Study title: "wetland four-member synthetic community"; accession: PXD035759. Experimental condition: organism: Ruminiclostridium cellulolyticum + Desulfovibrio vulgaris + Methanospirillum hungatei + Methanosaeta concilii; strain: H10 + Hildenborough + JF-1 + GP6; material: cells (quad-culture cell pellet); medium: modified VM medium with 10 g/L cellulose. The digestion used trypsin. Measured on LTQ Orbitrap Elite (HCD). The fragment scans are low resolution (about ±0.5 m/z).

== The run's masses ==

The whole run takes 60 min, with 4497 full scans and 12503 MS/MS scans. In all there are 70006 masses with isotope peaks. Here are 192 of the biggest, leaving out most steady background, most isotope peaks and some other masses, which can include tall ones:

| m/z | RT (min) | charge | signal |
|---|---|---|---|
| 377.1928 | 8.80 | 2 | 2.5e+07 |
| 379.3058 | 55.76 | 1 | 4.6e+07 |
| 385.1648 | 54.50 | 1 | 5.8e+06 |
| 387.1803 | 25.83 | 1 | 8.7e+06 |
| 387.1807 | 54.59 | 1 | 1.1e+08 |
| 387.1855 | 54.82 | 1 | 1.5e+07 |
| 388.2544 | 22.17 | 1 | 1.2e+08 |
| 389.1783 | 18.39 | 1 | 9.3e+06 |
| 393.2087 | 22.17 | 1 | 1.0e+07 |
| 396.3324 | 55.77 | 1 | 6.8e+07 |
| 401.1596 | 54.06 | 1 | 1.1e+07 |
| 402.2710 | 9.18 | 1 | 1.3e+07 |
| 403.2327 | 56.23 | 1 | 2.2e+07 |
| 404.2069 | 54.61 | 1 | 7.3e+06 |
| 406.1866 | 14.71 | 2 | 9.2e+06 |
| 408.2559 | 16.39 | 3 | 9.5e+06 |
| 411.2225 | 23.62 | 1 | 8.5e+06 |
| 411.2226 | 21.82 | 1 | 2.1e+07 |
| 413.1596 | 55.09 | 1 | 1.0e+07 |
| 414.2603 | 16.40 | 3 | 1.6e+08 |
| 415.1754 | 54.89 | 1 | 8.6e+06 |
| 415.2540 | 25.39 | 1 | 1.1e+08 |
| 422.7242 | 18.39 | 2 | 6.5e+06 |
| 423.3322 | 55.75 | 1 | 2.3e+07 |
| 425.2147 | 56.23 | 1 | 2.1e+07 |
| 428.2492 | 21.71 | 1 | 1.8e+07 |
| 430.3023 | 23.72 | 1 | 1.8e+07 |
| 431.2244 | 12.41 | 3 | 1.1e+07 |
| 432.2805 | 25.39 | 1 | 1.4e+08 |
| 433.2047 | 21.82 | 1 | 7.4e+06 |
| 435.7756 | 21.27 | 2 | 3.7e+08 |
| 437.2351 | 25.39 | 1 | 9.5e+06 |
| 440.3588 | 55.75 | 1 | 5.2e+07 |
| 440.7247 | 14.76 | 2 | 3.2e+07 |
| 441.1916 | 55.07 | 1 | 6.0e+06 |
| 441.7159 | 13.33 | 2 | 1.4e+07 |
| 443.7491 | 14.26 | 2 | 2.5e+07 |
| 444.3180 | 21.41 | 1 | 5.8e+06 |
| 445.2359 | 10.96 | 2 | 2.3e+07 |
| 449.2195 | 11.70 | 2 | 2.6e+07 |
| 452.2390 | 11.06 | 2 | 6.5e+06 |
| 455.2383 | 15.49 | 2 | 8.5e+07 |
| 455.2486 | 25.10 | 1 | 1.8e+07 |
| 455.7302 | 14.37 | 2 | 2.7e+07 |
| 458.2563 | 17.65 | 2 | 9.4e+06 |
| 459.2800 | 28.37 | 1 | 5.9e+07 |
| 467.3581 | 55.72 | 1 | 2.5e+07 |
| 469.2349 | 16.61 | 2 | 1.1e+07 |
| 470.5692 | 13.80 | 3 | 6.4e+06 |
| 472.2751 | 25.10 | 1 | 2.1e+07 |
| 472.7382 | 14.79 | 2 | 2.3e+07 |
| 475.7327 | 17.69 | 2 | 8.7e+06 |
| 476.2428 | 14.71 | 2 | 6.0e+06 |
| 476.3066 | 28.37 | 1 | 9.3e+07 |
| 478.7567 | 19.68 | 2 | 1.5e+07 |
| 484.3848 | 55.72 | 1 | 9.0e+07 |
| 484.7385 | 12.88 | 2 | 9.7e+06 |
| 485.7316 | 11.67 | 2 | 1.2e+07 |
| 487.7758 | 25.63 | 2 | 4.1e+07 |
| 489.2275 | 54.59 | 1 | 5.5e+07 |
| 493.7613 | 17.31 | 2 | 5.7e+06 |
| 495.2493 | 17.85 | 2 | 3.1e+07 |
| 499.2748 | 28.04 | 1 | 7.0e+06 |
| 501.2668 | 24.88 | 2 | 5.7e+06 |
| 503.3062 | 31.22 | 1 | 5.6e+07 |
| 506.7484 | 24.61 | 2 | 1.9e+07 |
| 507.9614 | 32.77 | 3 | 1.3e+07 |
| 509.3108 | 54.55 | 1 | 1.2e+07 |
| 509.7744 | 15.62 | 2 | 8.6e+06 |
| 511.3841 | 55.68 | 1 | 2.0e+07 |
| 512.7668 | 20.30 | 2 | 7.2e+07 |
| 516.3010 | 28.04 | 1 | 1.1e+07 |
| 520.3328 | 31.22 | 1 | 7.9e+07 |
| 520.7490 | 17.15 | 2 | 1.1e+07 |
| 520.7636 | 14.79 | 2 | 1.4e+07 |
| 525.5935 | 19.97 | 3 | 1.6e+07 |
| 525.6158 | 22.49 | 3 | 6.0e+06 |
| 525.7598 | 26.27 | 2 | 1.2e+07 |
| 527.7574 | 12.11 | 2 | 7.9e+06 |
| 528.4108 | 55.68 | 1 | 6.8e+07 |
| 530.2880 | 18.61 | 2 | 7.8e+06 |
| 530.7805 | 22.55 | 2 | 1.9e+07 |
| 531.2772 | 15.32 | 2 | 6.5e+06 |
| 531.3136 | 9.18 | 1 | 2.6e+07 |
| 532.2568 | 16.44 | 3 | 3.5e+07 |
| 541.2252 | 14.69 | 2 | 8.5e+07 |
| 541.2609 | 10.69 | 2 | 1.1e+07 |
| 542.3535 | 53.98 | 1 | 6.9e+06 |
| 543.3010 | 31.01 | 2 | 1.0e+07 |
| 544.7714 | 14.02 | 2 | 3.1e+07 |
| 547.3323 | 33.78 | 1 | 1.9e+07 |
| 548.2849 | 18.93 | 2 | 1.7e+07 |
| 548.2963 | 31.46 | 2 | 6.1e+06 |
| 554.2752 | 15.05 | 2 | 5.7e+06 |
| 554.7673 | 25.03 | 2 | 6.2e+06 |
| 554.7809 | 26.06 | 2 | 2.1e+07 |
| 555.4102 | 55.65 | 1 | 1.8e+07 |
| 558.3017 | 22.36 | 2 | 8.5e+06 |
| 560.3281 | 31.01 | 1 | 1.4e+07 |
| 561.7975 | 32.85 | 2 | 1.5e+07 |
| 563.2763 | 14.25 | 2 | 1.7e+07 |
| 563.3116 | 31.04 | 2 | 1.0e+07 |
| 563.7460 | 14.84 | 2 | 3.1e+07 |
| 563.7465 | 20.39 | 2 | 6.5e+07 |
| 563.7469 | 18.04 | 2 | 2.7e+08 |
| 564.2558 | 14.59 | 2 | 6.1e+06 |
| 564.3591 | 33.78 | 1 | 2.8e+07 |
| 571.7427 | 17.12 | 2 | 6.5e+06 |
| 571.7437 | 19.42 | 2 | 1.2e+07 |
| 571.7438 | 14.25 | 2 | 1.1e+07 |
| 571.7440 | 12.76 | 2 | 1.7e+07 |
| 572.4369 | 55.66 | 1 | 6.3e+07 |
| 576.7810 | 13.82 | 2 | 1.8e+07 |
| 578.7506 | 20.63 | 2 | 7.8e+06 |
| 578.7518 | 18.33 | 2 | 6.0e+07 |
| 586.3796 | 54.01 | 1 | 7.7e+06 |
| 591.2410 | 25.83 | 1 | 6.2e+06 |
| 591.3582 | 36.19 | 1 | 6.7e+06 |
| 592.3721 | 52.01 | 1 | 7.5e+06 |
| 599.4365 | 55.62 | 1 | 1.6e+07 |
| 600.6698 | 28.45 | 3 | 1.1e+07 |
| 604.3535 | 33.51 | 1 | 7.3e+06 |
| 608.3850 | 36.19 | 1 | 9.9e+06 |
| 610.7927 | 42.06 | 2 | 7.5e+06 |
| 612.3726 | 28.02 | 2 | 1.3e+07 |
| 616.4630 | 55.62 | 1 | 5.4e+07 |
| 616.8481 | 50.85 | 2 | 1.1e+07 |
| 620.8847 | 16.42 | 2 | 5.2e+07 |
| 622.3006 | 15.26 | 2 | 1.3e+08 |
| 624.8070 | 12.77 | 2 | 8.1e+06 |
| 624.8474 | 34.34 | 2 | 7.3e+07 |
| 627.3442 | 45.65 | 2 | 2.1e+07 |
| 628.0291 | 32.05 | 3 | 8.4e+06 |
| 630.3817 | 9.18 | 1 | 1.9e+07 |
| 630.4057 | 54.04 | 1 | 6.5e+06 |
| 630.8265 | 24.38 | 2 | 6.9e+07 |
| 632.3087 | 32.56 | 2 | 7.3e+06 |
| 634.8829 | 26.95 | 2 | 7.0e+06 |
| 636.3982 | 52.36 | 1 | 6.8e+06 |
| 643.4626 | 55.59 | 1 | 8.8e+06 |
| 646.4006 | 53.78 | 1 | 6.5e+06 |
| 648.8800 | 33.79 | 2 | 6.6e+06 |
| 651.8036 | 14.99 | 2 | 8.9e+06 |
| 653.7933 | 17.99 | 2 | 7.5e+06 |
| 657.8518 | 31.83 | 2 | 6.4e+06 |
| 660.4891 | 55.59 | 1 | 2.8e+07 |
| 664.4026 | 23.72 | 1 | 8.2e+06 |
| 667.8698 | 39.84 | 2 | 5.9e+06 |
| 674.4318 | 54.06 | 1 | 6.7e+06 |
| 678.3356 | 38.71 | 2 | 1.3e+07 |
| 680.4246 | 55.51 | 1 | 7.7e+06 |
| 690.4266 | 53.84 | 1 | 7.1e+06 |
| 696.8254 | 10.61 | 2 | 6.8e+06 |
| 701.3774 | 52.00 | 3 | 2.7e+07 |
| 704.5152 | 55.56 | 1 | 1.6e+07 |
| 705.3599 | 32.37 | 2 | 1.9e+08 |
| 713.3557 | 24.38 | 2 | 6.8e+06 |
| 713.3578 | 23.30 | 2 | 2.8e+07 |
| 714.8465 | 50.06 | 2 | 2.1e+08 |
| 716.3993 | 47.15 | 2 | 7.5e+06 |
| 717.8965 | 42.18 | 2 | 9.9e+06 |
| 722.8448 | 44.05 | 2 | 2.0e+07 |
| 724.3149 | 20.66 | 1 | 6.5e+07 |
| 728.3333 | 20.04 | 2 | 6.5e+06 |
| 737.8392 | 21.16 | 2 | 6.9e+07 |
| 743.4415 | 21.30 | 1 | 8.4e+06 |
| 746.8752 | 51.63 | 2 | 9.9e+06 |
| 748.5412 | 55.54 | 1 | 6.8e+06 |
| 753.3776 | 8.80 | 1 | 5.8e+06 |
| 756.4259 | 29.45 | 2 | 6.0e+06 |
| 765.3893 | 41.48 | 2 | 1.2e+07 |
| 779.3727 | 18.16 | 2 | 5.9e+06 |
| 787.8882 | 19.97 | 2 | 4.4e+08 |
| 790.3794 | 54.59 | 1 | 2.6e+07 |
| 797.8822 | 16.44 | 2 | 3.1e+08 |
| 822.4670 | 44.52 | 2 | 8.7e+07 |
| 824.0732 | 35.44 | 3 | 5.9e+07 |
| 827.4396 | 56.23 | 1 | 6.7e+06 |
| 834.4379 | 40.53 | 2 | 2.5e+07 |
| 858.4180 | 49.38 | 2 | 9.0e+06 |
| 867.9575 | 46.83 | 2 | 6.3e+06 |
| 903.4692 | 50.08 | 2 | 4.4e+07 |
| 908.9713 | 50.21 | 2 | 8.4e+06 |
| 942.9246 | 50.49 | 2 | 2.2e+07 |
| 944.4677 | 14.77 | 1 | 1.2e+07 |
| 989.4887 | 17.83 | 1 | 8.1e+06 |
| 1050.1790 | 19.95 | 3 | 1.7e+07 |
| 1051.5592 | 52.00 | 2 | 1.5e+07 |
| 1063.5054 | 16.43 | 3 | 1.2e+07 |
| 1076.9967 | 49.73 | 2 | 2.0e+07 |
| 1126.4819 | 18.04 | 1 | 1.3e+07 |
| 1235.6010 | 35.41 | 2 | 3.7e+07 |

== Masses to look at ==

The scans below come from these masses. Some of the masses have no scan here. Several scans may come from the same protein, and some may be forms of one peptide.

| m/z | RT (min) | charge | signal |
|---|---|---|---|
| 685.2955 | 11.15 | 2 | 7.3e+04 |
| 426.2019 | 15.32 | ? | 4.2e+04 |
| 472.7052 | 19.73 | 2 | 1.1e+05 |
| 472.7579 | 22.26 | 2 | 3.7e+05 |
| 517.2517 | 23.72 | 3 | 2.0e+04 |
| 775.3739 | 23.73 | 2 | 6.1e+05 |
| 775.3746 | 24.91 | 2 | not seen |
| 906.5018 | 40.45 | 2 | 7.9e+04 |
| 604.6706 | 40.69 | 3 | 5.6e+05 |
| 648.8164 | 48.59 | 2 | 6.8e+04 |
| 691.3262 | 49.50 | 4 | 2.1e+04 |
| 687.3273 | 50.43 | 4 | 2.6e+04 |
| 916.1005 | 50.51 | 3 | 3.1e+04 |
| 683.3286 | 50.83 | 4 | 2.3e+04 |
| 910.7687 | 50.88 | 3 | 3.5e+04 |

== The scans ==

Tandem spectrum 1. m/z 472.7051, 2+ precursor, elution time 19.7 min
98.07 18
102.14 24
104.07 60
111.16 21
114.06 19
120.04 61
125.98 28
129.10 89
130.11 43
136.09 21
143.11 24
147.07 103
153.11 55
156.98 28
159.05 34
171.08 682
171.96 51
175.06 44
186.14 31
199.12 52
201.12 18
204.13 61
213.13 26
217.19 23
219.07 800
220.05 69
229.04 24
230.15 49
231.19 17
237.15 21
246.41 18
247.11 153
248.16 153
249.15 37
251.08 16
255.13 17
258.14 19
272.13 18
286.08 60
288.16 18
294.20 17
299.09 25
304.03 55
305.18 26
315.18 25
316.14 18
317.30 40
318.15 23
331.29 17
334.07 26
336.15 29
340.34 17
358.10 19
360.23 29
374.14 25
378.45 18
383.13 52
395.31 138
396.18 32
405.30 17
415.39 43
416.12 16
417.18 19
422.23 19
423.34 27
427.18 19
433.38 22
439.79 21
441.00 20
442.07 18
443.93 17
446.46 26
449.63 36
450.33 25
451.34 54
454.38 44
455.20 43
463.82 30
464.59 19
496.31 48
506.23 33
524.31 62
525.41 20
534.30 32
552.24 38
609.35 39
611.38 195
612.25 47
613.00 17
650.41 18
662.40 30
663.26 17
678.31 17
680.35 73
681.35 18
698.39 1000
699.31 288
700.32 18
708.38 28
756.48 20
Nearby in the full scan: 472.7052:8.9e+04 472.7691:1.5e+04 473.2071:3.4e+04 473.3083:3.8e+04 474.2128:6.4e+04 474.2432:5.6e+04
Potential peptides:
  DMSSEFTK 0.99
Source protein: Methyl-accepting chemotaxis sensory transducer (Ccel_2874, B8I868)
Interpreted peaks: 698.39 -> y6, 219.07 -> a2, 699.31 -> y6 13C, 611.38 -> y5, 247.11 -> b2, 248.16 -> y2, 395.31 -> y3, 147.07 -> y1, 129.10 -> y1-H2O, 680.35 -> y6-H2O, 524.31 -> y4, 120.04 -> immonium F, 104.07 -> immonium M, 612.25 -> y5 13C, 396.18 -> y3 13C, 334.07 -> b3, 229.04 -> b2-H2O, 525.41 -> y4 13C

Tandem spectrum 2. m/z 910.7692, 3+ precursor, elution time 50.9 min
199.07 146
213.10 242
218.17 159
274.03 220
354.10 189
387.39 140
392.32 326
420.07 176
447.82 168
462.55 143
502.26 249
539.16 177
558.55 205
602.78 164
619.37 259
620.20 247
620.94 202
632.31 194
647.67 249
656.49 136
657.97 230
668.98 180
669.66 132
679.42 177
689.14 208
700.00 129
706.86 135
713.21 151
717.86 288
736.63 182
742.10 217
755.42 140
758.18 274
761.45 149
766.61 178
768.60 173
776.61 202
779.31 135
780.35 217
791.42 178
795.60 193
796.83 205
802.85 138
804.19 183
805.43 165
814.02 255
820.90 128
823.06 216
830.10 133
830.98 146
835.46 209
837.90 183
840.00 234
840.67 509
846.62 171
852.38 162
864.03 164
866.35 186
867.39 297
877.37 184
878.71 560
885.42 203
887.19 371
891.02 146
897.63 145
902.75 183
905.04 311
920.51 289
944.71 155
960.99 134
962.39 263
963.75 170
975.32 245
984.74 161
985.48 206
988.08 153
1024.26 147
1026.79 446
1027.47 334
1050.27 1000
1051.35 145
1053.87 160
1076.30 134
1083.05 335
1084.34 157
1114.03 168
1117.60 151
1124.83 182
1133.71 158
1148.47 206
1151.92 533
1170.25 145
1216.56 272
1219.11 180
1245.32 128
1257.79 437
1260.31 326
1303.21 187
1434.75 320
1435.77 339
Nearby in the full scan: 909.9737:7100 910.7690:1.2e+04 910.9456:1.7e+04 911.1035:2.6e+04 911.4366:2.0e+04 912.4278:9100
Potential peptides:
  LVSEHIYDLAMMSHQTLEPDAMAK 0.99
Source protein: Heat shock protein Hsp90 (Ccel_0492, B8I6I2)
Interpreted peaks: 1050.27 -> b18^2, 878.71 -> b15^2, 1151.92 -> y20^2, 1026.79 -> y18^2, 887.19 -> y16^2, 1083.05 -> y19^2, 905.04 -> prec-H2O^3, 975.32 -> y9, 213.10 -> b2, 985.48 -> b17^2, 620.94 -> y11^2, 632.31 -> y6, 795.60 -> y14^2, 679.42 -> b6, 420.07 -> y4, 218.17 -> y2, 761.45 -> y7, 830.98 -> y15^2

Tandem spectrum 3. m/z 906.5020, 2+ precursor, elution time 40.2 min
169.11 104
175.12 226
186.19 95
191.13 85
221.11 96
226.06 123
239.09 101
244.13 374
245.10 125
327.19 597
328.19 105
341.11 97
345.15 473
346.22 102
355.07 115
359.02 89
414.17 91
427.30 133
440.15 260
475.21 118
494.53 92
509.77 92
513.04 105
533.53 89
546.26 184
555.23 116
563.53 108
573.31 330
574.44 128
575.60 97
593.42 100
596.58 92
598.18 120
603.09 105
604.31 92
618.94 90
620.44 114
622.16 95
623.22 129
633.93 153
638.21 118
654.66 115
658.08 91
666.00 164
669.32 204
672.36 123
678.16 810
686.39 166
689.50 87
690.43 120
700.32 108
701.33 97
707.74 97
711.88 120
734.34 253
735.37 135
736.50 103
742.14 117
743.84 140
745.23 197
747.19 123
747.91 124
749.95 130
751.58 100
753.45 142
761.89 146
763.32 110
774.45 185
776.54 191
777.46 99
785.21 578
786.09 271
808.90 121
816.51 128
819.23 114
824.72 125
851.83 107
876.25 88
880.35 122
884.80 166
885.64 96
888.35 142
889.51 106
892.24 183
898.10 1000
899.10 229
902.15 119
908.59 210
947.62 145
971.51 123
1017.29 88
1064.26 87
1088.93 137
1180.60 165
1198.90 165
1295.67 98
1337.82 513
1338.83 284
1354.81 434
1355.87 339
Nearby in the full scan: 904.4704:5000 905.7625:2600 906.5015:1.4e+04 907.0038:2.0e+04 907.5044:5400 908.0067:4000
Potential peptides:
  NETIPAVVLLSEQSRR 0.99
Source protein: Heat shock protein Hsp90 (Ccel_0492, B8I6I2)
Interpreted peaks: 678.16 -> y12^2, 327.19 -> b3-H2O, 785.21 -> y14^2, 345.15 -> b3, 1354.81 -> y12, 244.13 -> b2, 1355.87 -> y12 13C, 440.15 -> b4-H2O, 175.12 -> y1, 546.26 -> y4, 971.51 -> y8-NH3, 226.06 -> b2-H2O, 555.23 -> b5

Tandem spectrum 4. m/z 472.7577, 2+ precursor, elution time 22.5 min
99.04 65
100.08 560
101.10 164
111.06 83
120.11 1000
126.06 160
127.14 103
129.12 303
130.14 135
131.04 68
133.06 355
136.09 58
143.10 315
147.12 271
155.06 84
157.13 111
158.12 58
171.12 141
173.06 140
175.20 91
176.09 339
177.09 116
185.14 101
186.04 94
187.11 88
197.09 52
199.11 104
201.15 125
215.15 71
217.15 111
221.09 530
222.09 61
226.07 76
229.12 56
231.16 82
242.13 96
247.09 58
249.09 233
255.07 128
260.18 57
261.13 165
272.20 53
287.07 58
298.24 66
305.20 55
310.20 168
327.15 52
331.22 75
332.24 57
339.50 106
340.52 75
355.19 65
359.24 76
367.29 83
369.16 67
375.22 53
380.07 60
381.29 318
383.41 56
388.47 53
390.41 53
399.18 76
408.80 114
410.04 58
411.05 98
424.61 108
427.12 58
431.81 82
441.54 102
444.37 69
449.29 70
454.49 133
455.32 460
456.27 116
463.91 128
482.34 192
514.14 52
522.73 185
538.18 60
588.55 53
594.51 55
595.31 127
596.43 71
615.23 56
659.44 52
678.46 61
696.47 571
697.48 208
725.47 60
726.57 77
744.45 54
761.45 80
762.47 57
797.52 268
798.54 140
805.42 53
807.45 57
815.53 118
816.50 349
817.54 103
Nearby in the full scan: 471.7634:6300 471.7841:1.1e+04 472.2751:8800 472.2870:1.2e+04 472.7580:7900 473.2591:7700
Potential peptides:
  FTTLTAYK 0.99
Source protein: Uncharacterized protein (Ccel_1567, B8I2C6)
Interpreted peaks: 696.47 -> y6, 221.09 -> a2, 381.29 -> y3, 129.12 -> y1-H2O, 147.12 -> y1, 797.52 -> y7, 249.09 -> b2, 697.48 -> y6 13C, 482.34 -> y4, 310.20 -> y2, 463.91 -> prec-H2O^2, 595.31 -> y5, 231.16 -> b2-H2O, 678.46 -> y6-H2O, 136.09 -> immonium Y

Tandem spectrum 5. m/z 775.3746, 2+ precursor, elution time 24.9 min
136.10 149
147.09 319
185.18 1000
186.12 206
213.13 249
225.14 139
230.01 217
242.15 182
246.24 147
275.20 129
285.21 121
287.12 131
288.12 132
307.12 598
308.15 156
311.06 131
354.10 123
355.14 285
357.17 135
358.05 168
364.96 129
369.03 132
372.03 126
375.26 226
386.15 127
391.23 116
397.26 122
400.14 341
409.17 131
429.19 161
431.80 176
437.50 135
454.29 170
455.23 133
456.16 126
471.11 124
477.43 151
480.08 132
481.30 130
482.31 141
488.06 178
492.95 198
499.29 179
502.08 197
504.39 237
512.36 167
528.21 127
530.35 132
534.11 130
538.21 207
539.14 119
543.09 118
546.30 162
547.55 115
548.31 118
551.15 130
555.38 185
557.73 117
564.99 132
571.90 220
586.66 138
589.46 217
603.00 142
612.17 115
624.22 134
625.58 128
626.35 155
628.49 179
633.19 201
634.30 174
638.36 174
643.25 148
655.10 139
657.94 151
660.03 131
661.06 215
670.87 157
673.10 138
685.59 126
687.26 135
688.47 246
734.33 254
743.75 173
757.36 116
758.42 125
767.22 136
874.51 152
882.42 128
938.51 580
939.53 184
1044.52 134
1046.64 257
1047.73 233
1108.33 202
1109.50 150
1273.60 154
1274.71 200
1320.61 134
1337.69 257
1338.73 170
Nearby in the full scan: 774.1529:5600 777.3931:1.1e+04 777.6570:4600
Potential peptides:
  VIDNGLGM(+15.99)TEEEVK 0.99
Source protein: Heat shock protein Hsp90 (Ccel_0492, B8I6I2)
Interpreted peaks: 185.18 -> a2, 938.51 -> y8, 147.09 -> y1, 1337.69 -> y12, 1046.64 -> b10, 734.33 -> y6, 213.13 -> b2, 504.39 -> y4, 375.26 -> y3, 1108.33 -> y10, 633.19 -> y5, 939.53 -> y8 13C, 499.29 -> b5, 1338.73 -> y12 13C, 1109.50 -> y10 13C, 246.24 -> y2, 482.31 -> b5-NH3, 612.17 -> b6 or y11^2

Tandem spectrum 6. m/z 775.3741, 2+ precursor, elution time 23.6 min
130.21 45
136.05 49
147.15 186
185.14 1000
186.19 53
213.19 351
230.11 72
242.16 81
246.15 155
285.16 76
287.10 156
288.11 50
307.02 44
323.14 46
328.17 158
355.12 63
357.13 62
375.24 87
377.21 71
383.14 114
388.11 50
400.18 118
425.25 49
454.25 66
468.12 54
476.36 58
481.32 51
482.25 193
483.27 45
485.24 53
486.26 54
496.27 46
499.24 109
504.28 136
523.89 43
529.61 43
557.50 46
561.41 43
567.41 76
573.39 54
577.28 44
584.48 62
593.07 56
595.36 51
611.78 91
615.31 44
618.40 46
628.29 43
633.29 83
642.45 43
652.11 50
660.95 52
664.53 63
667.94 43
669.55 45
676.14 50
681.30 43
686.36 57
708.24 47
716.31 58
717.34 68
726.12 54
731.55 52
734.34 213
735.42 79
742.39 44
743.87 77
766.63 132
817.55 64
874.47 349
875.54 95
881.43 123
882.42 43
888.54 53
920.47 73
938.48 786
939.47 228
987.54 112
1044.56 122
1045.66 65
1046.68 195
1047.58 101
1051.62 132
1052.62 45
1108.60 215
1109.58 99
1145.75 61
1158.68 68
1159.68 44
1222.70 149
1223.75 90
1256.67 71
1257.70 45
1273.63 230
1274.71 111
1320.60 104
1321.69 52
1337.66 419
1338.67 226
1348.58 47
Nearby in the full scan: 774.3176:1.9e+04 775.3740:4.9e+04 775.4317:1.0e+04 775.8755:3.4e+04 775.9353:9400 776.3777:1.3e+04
Same precursor as scan 5. The peaks in common include that scan's y2, y3, y4, y5, y6, y8, y10 and y12.
Potential peptides:
  VIDNGLGM(+15.99)TEEEVK 0.99
Source protein: Heat shock protein Hsp90 (Ccel_0492, B8I6I2)
Interpreted peaks: 185.14 -> a2, 938.48 -> y8, 1337.66 -> y12, 213.19 -> b2, 939.47 -> y8 13C, 1338.67 -> y12 13C, 1108.60 -> y10, 734.34 -> y6, 482.25 -> b5-NH3, 147.15 -> y1, 328.17 -> b3, 246.15 -> y2, 1222.70 -> y11, 504.28 -> y4, 1051.62 -> y9, 766.63 -> prec-H2O^2, 881.43 -> y7, 499.24 -> b5, 1320.60 -> y12-NH3, 1109.58 -> y10 13C, 611.78 -> y11^2, 1223.75 -> y11 13C, 375.24 -> y3, 633.29 -> y5, 735.42 -> y6 13C, 920.47 -> y8-H2O, 486.26 -> y4-H2O, 1321.69 -> y12-NH3 13C, 595.36 -> b6-NH3, 481.32 -> b5-H2O, 425.25 -> b4-NH3, 130.21 -> y1-NH3, 483.27 -> b5-NH3 13C, 1052.62 -> y9 13C, 615.31 -> y5-H2O, 882.42 -> y7 13C

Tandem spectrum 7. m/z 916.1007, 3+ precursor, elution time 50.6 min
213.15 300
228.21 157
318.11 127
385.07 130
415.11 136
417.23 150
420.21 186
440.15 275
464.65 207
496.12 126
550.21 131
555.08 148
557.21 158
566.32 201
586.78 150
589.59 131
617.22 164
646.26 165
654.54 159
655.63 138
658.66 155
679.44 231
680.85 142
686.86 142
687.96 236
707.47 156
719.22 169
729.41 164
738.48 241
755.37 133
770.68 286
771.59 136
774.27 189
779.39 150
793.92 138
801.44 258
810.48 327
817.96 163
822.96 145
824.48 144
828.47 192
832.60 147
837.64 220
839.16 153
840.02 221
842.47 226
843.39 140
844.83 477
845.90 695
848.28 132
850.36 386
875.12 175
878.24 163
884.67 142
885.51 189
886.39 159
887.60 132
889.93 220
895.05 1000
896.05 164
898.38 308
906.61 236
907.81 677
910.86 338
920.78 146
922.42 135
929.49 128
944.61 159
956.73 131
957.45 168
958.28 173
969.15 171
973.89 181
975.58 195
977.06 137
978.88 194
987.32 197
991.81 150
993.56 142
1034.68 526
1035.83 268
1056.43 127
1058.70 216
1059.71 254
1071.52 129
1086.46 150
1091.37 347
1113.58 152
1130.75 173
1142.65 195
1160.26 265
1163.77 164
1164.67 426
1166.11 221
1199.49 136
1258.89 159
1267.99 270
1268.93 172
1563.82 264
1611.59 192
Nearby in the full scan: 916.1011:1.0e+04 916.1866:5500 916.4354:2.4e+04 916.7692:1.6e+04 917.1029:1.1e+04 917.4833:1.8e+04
Potential peptides:
  LVSEHIYDLAM(+15.99)MSHQTLEPDAMAK 0.45
  LVSEHIYDLAMM(+15.99)SHQTLEPDAMAK 0.35
  anything else 0.20
Same sequence; the site is what is uncertain.
Source protein: Heat shock protein Hsp90 (Ccel_0492, B8I6I2), if the peptide is right
Interpreted peaks under the best match: 895.05 -> y16^2, 1034.68 -> y18^2, 1091.37 -> y19^2, 213.15 -> b2, 1267.99 -> y22^2, 679.44 -> b6, 842.47 -> b7, 566.32 -> b5, 975.58 -> y9, 420.21 -> y4, 957.45 -> b8, 839.16 -> y15^2, 824.48 -> b7-H2O, 993.56 -> b17^2, 843.39 -> b7 13C, 1199.49 -> b21^2

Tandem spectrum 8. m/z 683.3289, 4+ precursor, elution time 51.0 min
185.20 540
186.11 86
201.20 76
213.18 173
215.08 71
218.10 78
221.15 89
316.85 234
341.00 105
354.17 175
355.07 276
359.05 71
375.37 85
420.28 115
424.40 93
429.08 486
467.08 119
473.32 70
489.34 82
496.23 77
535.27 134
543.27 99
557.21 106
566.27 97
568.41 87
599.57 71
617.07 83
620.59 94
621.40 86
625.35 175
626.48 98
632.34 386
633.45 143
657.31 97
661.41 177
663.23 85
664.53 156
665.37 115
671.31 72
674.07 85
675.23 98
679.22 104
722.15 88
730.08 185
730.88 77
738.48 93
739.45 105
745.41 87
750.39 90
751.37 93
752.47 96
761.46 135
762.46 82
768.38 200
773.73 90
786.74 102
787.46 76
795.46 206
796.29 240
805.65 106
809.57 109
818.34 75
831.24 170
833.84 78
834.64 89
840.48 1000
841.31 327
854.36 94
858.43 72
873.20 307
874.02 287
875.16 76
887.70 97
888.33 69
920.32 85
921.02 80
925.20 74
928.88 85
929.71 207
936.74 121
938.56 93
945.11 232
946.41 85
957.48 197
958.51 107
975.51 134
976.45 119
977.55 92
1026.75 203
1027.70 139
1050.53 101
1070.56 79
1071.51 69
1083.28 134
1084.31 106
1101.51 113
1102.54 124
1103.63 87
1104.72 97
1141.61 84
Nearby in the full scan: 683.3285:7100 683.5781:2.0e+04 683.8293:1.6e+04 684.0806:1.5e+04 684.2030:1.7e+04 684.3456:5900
The same neutral mass as scan 2, at another charge and at about the same time. Recurring here: that scan's y2, y4, y6, y7, y9, y14^2, y18^2 and y19^2.
Potential peptides:
  LVSEHIYDLAMMSHQTLEPDAMAK 0.99
Source protein: Heat shock protein Hsp90 (Ccel_0492, B8I6I2)
Interpreted peaks: 840.48 -> y22^3, 185.20 -> a2, 429.08 -> b4, 632.34 -> y6, 873.20 -> y23^3, 316.85 -> y6^2, 945.11 -> y17^2, 795.46 -> y14^2, 1026.75 -> y18^2, 957.48 -> b8, 730.08 -> y13^2, 661.41 -> b6-H2O, 213.18 -> b2, 664.53 -> y12^2, 633.45 -> y6 13C, 761.46 -> y7, 1083.28 -> y19^2, 535.27 -> y5, 975.51 -> y9, 420.28 -> y4, 566.27 -> b5, 887.70 -> y16^2, 928.88 -> b16^2, 1141.61 -> b10, 762.46 -> y7 13C, 1070.56 -> b9, 218.10 -> y2, 201.20 -> y2-NH3, 215.08 -> b4^2

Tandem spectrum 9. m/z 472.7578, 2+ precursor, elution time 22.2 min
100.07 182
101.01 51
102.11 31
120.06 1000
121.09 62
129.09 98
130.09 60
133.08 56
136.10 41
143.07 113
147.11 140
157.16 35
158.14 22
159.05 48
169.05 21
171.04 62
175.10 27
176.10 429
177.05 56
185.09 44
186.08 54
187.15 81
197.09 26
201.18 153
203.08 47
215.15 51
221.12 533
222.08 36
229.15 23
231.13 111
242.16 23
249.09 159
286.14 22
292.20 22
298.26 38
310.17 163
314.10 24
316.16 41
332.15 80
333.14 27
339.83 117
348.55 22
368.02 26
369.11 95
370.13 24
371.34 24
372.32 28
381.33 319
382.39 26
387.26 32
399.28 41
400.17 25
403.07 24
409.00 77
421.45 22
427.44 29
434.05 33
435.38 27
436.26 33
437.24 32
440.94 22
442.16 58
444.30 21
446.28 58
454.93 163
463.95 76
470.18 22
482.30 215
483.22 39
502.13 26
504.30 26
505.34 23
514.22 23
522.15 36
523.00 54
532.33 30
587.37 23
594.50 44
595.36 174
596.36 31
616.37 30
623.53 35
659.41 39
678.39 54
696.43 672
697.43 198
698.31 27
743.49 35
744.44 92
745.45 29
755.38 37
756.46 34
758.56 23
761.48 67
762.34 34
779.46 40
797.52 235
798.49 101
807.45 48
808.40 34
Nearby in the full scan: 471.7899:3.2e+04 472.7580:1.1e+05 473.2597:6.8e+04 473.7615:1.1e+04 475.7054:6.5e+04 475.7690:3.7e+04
Same precursor as scan 4 and at about the same time. Shared peaks include that scan's b2, y1, y2, y3, y4, y5, y6 and y7.
Potential peptides:
  FTTLTAYK 0.99
Source protein: Uncharacterized protein (Ccel_1567, B8I2C6)
Interpreted peaks: 696.43 -> y6, 221.12 -> a2, 381.33 -> y3, 797.52 -> y7, 482.30 -> y4, 697.43 -> y6 13C, 595.36 -> y5, 310.17 -> y2, 249.09 -> b2, 147.11 -> y1, 339.83 -> y6-H2O^2, 231.13 -> b2-H2O, 129.09 -> y1-H2O, 332.15 -> b3-H2O, 678.39 -> y6-H2O, 136.10 -> immonium Y, 779.46 -> y7-H2O, 483.22 -> y4 13C, 596.36 -> y5 13C, 382.39 -> y3 13C, 292.20 -> y2-H2O

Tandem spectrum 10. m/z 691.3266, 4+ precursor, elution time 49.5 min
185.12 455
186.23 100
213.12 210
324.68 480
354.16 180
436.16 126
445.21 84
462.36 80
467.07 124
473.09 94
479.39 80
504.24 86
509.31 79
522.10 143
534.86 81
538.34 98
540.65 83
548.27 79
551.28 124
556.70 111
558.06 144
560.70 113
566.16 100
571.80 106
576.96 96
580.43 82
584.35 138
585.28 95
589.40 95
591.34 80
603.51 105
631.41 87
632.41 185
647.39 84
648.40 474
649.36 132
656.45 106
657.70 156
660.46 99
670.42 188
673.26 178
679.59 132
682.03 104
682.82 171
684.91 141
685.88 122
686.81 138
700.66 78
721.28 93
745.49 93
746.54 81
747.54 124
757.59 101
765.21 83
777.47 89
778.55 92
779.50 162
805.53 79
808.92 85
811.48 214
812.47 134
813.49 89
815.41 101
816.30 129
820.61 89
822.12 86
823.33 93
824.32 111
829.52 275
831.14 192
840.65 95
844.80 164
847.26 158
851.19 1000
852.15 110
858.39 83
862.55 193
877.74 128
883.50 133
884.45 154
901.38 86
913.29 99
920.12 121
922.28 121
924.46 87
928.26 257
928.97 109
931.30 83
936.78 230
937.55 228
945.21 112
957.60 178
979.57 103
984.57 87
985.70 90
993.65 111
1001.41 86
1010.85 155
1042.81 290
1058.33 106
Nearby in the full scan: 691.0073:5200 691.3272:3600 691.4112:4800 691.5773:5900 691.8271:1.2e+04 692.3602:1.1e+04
Compared with scan 8, the neutral mass is about 31.99 Da heavier. The peaks in common include that scan's b2 and b8. Moved by the same mass, divided by the ion's charge: that scan's y14^2 to 811.48, y18^2 to 1042.81, y22^3 to 851.19.
Potential peptides:
  LVSEHIYDLAMM(+15.99)SHQTLEPDAM(+15.99)AK 0.70
  LVSEHIYDLAM(+15.99)MSHQTLEPDAM(+15.99)AK 0.30
Same sequence; the site is what is uncertain.
Source protein: Heat shock protein Hsp90 (Ccel_0492, B8I6I2)
Interpreted peaks under the best match: 851.19 -> y22^3, 324.68 -> y6^2, 648.40 -> y6, 185.12 -> a2, 1042.81 -> y18^2, 811.48 -> y14^2, 213.12 -> b2, 957.60 -> b8, 847.26 -> y15^2, 649.36 -> y6 13C, 679.59 -> b6, 436.16 -> y4, 551.28 -> y5, 993.65 -> b17^2, 1058.33 -> b18^2, 777.47 -> y7, 591.34 -> b15^3, 548.27 -> b5-H2O

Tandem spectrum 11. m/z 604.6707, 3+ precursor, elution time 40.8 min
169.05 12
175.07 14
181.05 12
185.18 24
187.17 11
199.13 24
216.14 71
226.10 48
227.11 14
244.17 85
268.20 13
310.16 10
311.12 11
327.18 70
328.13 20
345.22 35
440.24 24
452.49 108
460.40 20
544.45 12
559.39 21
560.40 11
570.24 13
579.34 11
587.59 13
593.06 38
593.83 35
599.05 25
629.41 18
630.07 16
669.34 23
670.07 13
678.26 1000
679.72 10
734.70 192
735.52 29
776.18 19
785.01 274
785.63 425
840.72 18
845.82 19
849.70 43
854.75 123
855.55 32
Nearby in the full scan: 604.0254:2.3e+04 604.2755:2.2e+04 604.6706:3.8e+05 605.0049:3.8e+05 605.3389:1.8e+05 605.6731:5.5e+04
Same neutral mass as scan 3, in a different charge state. Recurring here: scan 3's b2, b3, y12^2 and y14^2.
Potential peptides:
  NETIPAVVLLSEQSRR 0.99
Source protein: Heat shock protein Hsp90 (Ccel_0492, B8I6I2)
Interpreted peaks: 678.26 -> y12^2, 785.01 -> y14^2, 734.70 -> y13^2, 452.49 -> y12^3, 244.17 -> b2, 216.14 -> a2, 327.18 -> b3-H2O, 226.10 -> b2-H2O, 849.70 -> y15^2, 345.22 -> b3, 440.24 -> b4-H2O, 460.40 -> b9-H2O^2

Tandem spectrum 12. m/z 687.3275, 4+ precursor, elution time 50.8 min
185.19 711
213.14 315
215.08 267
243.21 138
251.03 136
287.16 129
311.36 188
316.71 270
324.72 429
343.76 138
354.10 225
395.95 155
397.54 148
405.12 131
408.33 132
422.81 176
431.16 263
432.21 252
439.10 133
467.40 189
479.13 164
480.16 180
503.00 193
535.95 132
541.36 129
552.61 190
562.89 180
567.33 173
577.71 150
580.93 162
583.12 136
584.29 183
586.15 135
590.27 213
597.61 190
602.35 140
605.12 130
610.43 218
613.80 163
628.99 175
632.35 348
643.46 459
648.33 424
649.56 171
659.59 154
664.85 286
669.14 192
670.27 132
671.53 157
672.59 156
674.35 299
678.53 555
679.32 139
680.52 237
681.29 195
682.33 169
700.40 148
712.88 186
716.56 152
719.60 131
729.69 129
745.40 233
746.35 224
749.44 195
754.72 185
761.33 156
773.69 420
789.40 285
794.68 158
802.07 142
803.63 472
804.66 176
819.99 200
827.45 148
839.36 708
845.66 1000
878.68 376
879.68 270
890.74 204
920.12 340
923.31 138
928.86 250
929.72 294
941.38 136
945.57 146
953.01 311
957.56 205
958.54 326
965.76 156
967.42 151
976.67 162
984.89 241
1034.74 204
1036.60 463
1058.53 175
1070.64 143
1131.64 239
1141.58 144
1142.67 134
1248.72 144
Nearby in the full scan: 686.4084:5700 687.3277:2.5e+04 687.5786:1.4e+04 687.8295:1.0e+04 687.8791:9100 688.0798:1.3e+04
Relative to scan 8, this peptide measures about 15.99 Da heavier. Shared peaks include that scan's b2, b8, b9, b10 and b16^2. Shifted by that mass, divided by the ion's charge: scan 8's y6 to 648.33, y6^2 to 324.72, y14^2 to 803.63, y17^2 to 953.01, y18^2 to 1034.74.
Potential peptides:
  LVSEHIYDLAMMSHQTLEPDAM(+15.99)AK 0.95
Source protein: Heat shock protein Hsp90 (Ccel_0492, B8I6I2)
Interpreted peaks: 845.66 -> y22^3, 185.19 -> a2, 839.36 -> y15^2, 803.63 -> y14^2, 324.72 -> y6^2, 648.33 -> y6, 773.69 -> y20^3, 878.68 -> b15^2 or y23^3, 920.12 -> b16-H2O^2, 213.14 -> b2, 953.01 -> y17^2, 928.86 -> b16^2, 957.56 -> b8, 1034.74 -> y18^2, 1141.58 -> b10, 1070.64 -> b9, 535.95 -> b9^2 or y14^3

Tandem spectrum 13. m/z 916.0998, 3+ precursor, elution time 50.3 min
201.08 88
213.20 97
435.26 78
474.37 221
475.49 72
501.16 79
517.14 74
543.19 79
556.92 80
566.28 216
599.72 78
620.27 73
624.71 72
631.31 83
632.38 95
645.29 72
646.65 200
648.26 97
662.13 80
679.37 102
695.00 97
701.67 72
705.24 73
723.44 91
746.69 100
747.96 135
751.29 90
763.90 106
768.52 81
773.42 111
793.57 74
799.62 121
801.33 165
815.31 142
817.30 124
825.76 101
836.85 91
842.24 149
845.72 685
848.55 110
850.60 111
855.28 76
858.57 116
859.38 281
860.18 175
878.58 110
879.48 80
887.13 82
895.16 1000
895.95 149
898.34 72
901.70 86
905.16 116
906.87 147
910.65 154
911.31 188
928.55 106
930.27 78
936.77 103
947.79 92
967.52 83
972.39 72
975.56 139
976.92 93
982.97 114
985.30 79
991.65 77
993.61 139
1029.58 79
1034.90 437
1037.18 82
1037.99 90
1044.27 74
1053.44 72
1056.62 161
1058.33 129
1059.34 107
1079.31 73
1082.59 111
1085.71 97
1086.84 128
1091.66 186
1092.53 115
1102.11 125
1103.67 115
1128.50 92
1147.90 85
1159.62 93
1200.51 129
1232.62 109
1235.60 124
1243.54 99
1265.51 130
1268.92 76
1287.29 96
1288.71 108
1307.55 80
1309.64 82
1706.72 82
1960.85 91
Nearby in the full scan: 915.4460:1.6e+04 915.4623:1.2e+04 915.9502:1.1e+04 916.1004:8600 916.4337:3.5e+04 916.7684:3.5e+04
The same neutral mass as scan 12, at another charge. A modification may sit on another residue here, which would move the fragments between the two sites. Shared peaks include that scan's b2, y18^2 and y22^3.
Potential peptides:
  LVSEHIYDLAM(+15.99)MSHQTLEPDAMAK 0.80
  LVSEHIYDLAMM(+15.99)SHQTLEPDAMAK 0.15
Same sequence; the site is what is uncertain.
Source protein: Heat shock protein Hsp90 (Ccel_0492, B8I6I2)
Interpreted peaks under the best match: 895.16 -> y16^2, 845.72 -> y22^3, 1034.90 -> y18^2, 566.28 -> b5, 842.24 -> b7, 975.56 -> y9, 993.61 -> b17^2, 1265.51 -> b22^2, 1058.33 -> b18^2, 1103.67 -> y10, 1288.71 -> b11, 679.37 -> b6, 213.20 -> b2, 632.38 -> y6, 1159.62 -> y20^2, 201.08 -> y2-NH3, 517.14 -> y5-H2O

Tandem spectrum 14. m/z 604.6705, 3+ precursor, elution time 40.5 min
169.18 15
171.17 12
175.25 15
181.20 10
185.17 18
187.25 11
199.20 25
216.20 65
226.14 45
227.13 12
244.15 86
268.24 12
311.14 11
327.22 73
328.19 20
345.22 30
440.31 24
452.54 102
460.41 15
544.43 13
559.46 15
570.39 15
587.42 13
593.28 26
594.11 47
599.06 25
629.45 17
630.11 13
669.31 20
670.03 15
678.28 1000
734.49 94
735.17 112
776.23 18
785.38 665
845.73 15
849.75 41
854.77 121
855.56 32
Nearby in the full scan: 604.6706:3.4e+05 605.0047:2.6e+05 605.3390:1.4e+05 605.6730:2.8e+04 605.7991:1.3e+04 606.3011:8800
Same neutral mass as scan 3, in a different charge state and at about the same time. Shared peaks include that scan's b2, b3, y12^2 and y14^2.
Potential peptides:
  NETIPAVVLLSEQSRR 0.99
Source protein: Heat shock protein Hsp90 (Ccel_0492, B8I6I2)
Interpreted peaks: 678.28 -> y12^2, 785.38 -> y14^2, 452.54 -> y12^3, 734.49 -> y13^2, 244.15 -> b2, 327.22 -> b3-H2O, 216.20 -> a2, 594.11 -> y10^2, 226.14 -> b2-H2O, 849.75 -> y15^2, 345.22 -> b3, 440.31 -> b4-H2O

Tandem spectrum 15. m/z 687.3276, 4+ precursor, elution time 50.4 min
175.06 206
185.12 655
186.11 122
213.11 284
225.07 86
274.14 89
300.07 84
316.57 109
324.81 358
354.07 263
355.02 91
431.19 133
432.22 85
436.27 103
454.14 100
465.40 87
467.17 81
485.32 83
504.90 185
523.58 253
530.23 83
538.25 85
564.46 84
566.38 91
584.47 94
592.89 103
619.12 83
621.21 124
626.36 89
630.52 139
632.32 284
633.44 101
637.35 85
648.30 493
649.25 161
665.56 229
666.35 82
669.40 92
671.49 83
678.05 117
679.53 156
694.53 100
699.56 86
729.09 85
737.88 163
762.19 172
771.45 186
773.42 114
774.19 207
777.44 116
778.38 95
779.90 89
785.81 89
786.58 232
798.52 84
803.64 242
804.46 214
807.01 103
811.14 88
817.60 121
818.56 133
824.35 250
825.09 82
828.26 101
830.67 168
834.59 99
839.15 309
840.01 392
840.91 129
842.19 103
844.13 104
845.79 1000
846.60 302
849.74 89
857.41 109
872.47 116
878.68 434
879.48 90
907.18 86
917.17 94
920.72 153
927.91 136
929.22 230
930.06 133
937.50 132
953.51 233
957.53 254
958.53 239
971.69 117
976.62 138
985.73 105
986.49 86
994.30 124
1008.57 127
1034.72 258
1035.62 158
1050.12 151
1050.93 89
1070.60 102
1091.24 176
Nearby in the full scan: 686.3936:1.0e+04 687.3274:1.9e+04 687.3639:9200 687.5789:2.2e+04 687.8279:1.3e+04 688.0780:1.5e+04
Same precursor as scan 12 and at about the same time. The peaks in common include that scan's b9, b16^2, y6, y6^2, y14^2, y15^2, y18^2 and y22^3.
Potential peptides:
  LVSEHIYDLAMMSHQTLEPDAM(+15.99)AK 0.99
Source protein: Heat shock protein Hsp90 (Ccel_0492, B8I6I2)
Interpreted peaks: 845.79 -> y22^3, 185.12 -> a2, 648.30 -> y6, 878.68 -> b15^2 or y23^3, 324.81 -> y6^2, 839.15 -> y15^2, 213.11 -> b2, 1034.72 -> y18^2, 957.53 -> b8, 803.64 -> y14^2, 929.22 -> b16^2, 1091.24 -> y19^2, 737.88 -> y13^2, 649.25 -> y6 13C, 1050.12 -> b18^2, 777.44 -> y7, 985.73 -> b17^2, 436.27 -> y4, 1070.60 -> b9, 566.38 -> b5, 300.07 -> b3

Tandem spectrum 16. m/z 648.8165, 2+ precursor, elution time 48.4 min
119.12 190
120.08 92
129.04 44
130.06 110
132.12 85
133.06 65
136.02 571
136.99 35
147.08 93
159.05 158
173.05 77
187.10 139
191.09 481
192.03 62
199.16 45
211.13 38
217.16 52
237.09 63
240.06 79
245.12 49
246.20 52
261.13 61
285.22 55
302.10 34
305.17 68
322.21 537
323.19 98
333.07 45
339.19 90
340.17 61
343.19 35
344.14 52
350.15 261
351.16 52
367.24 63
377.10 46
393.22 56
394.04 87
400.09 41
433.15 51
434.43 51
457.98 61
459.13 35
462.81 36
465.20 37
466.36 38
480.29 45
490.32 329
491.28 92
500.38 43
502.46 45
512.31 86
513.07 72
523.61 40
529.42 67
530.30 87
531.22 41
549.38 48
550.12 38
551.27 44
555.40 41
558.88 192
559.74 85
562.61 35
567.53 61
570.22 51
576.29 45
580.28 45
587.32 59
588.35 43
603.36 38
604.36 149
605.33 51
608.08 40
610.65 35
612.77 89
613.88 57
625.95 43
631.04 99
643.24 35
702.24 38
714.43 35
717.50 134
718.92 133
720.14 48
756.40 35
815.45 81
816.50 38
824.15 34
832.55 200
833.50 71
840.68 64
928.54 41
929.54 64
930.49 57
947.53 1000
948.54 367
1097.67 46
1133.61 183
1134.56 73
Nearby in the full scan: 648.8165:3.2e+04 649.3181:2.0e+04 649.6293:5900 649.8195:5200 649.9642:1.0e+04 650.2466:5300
Potential peptides:
  YWDDINPFVK 0.99
Source protein: Heat shock protein Hsp90 (Ccel_0492, B8I6I2)
Interpreted peaks: 947.53 -> y8, 322.21 -> a2, 948.54 -> y8 13C, 490.32 -> y4, 350.15 -> b2, 832.55 -> y7, 1133.61 -> y9, 159.05 -> immonium W, 604.36 -> y5, 717.50 -> y6, 130.06 -> y1-NH3, 147.08 -> y1, 120.08 -> immonium F, 491.28 -> y4 13C, 815.45 -> y7-NH3, 1134.56 -> y9 13C, 833.50 -> y7 13C, 929.54 -> y8-H2O, 587.32 -> y5-NH3, 393.22 -> y3, 246.20 -> y2, 351.16 -> b2 13C, 605.33 -> y5 13C, 580.28 -> b4, 816.50 -> y7-NH3 13C, 465.20 -> b3

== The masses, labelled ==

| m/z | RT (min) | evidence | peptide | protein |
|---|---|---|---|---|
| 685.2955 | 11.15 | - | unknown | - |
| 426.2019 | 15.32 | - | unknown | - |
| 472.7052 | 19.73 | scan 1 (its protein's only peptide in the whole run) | DMSSEFTK | Methyl-accepting chemotaxis sensory transducer (B8I868) (rests on one peptide) |
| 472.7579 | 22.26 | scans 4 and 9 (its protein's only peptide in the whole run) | FTTLTAYK | Uncharacterized protein (B8I2C6) (rests on one peptide) |
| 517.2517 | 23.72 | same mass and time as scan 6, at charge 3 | VIDNGLGM(+15.99)TEEEVK | Heat shock protein Hsp90 (B8I6I2) |
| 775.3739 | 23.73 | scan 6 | VIDNGLGM(+15.99)TEEEVK | Heat shock protein Hsp90 (B8I6I2) |
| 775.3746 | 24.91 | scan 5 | VIDNGLGM(+15.99)TEEEVK | Heat shock protein Hsp90 (B8I6I2) |
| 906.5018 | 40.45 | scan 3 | NETIPAVVLLSEQSRR | Heat shock protein Hsp90 (B8I6I2) |
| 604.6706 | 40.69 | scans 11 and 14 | NETIPAVVLLSEQSRR | Heat shock protein Hsp90 (B8I6I2) |
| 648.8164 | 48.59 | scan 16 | YWDDINPFVK | Heat shock protein Hsp90 (B8I6I2) |
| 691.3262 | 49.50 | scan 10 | LVSEHIYDLAMM(+15.99)SHQTLEPDAM(+15.99)AK (site uncertain) | Heat shock protein Hsp90 (B8I6I2) |
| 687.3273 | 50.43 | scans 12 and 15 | LVSEHIYDLAMMSHQTLEPDAM(+15.99)AK | Heat shock protein Hsp90 (B8I6I2) |
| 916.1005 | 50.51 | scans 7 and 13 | LVSEHIYDLAM(+15.99)MSHQTLEPDAMAK (site uncertain) | Heat shock protein Hsp90 (B8I6I2) |
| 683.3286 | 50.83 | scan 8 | LVSEHIYDLAMMSHQTLEPDAMAK | Heat shock protein Hsp90 (B8I6I2) |
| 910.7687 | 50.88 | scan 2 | LVSEHIYDLAMMSHQTLEPDAMAK | Heat shock protein Hsp90 (B8I6I2) |

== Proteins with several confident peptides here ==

- Scans 2, 3, 5, 6, 8, 10, 11, 12, 13, 14, 15 and 16: 4 peptides of Heat shock protein Hsp90 (Ccel_0492, B8I6I2). These scans cover residues 77-90, 385-394, 533-548 and 598-621 of its 634 residues. Scan 7 may belong here too.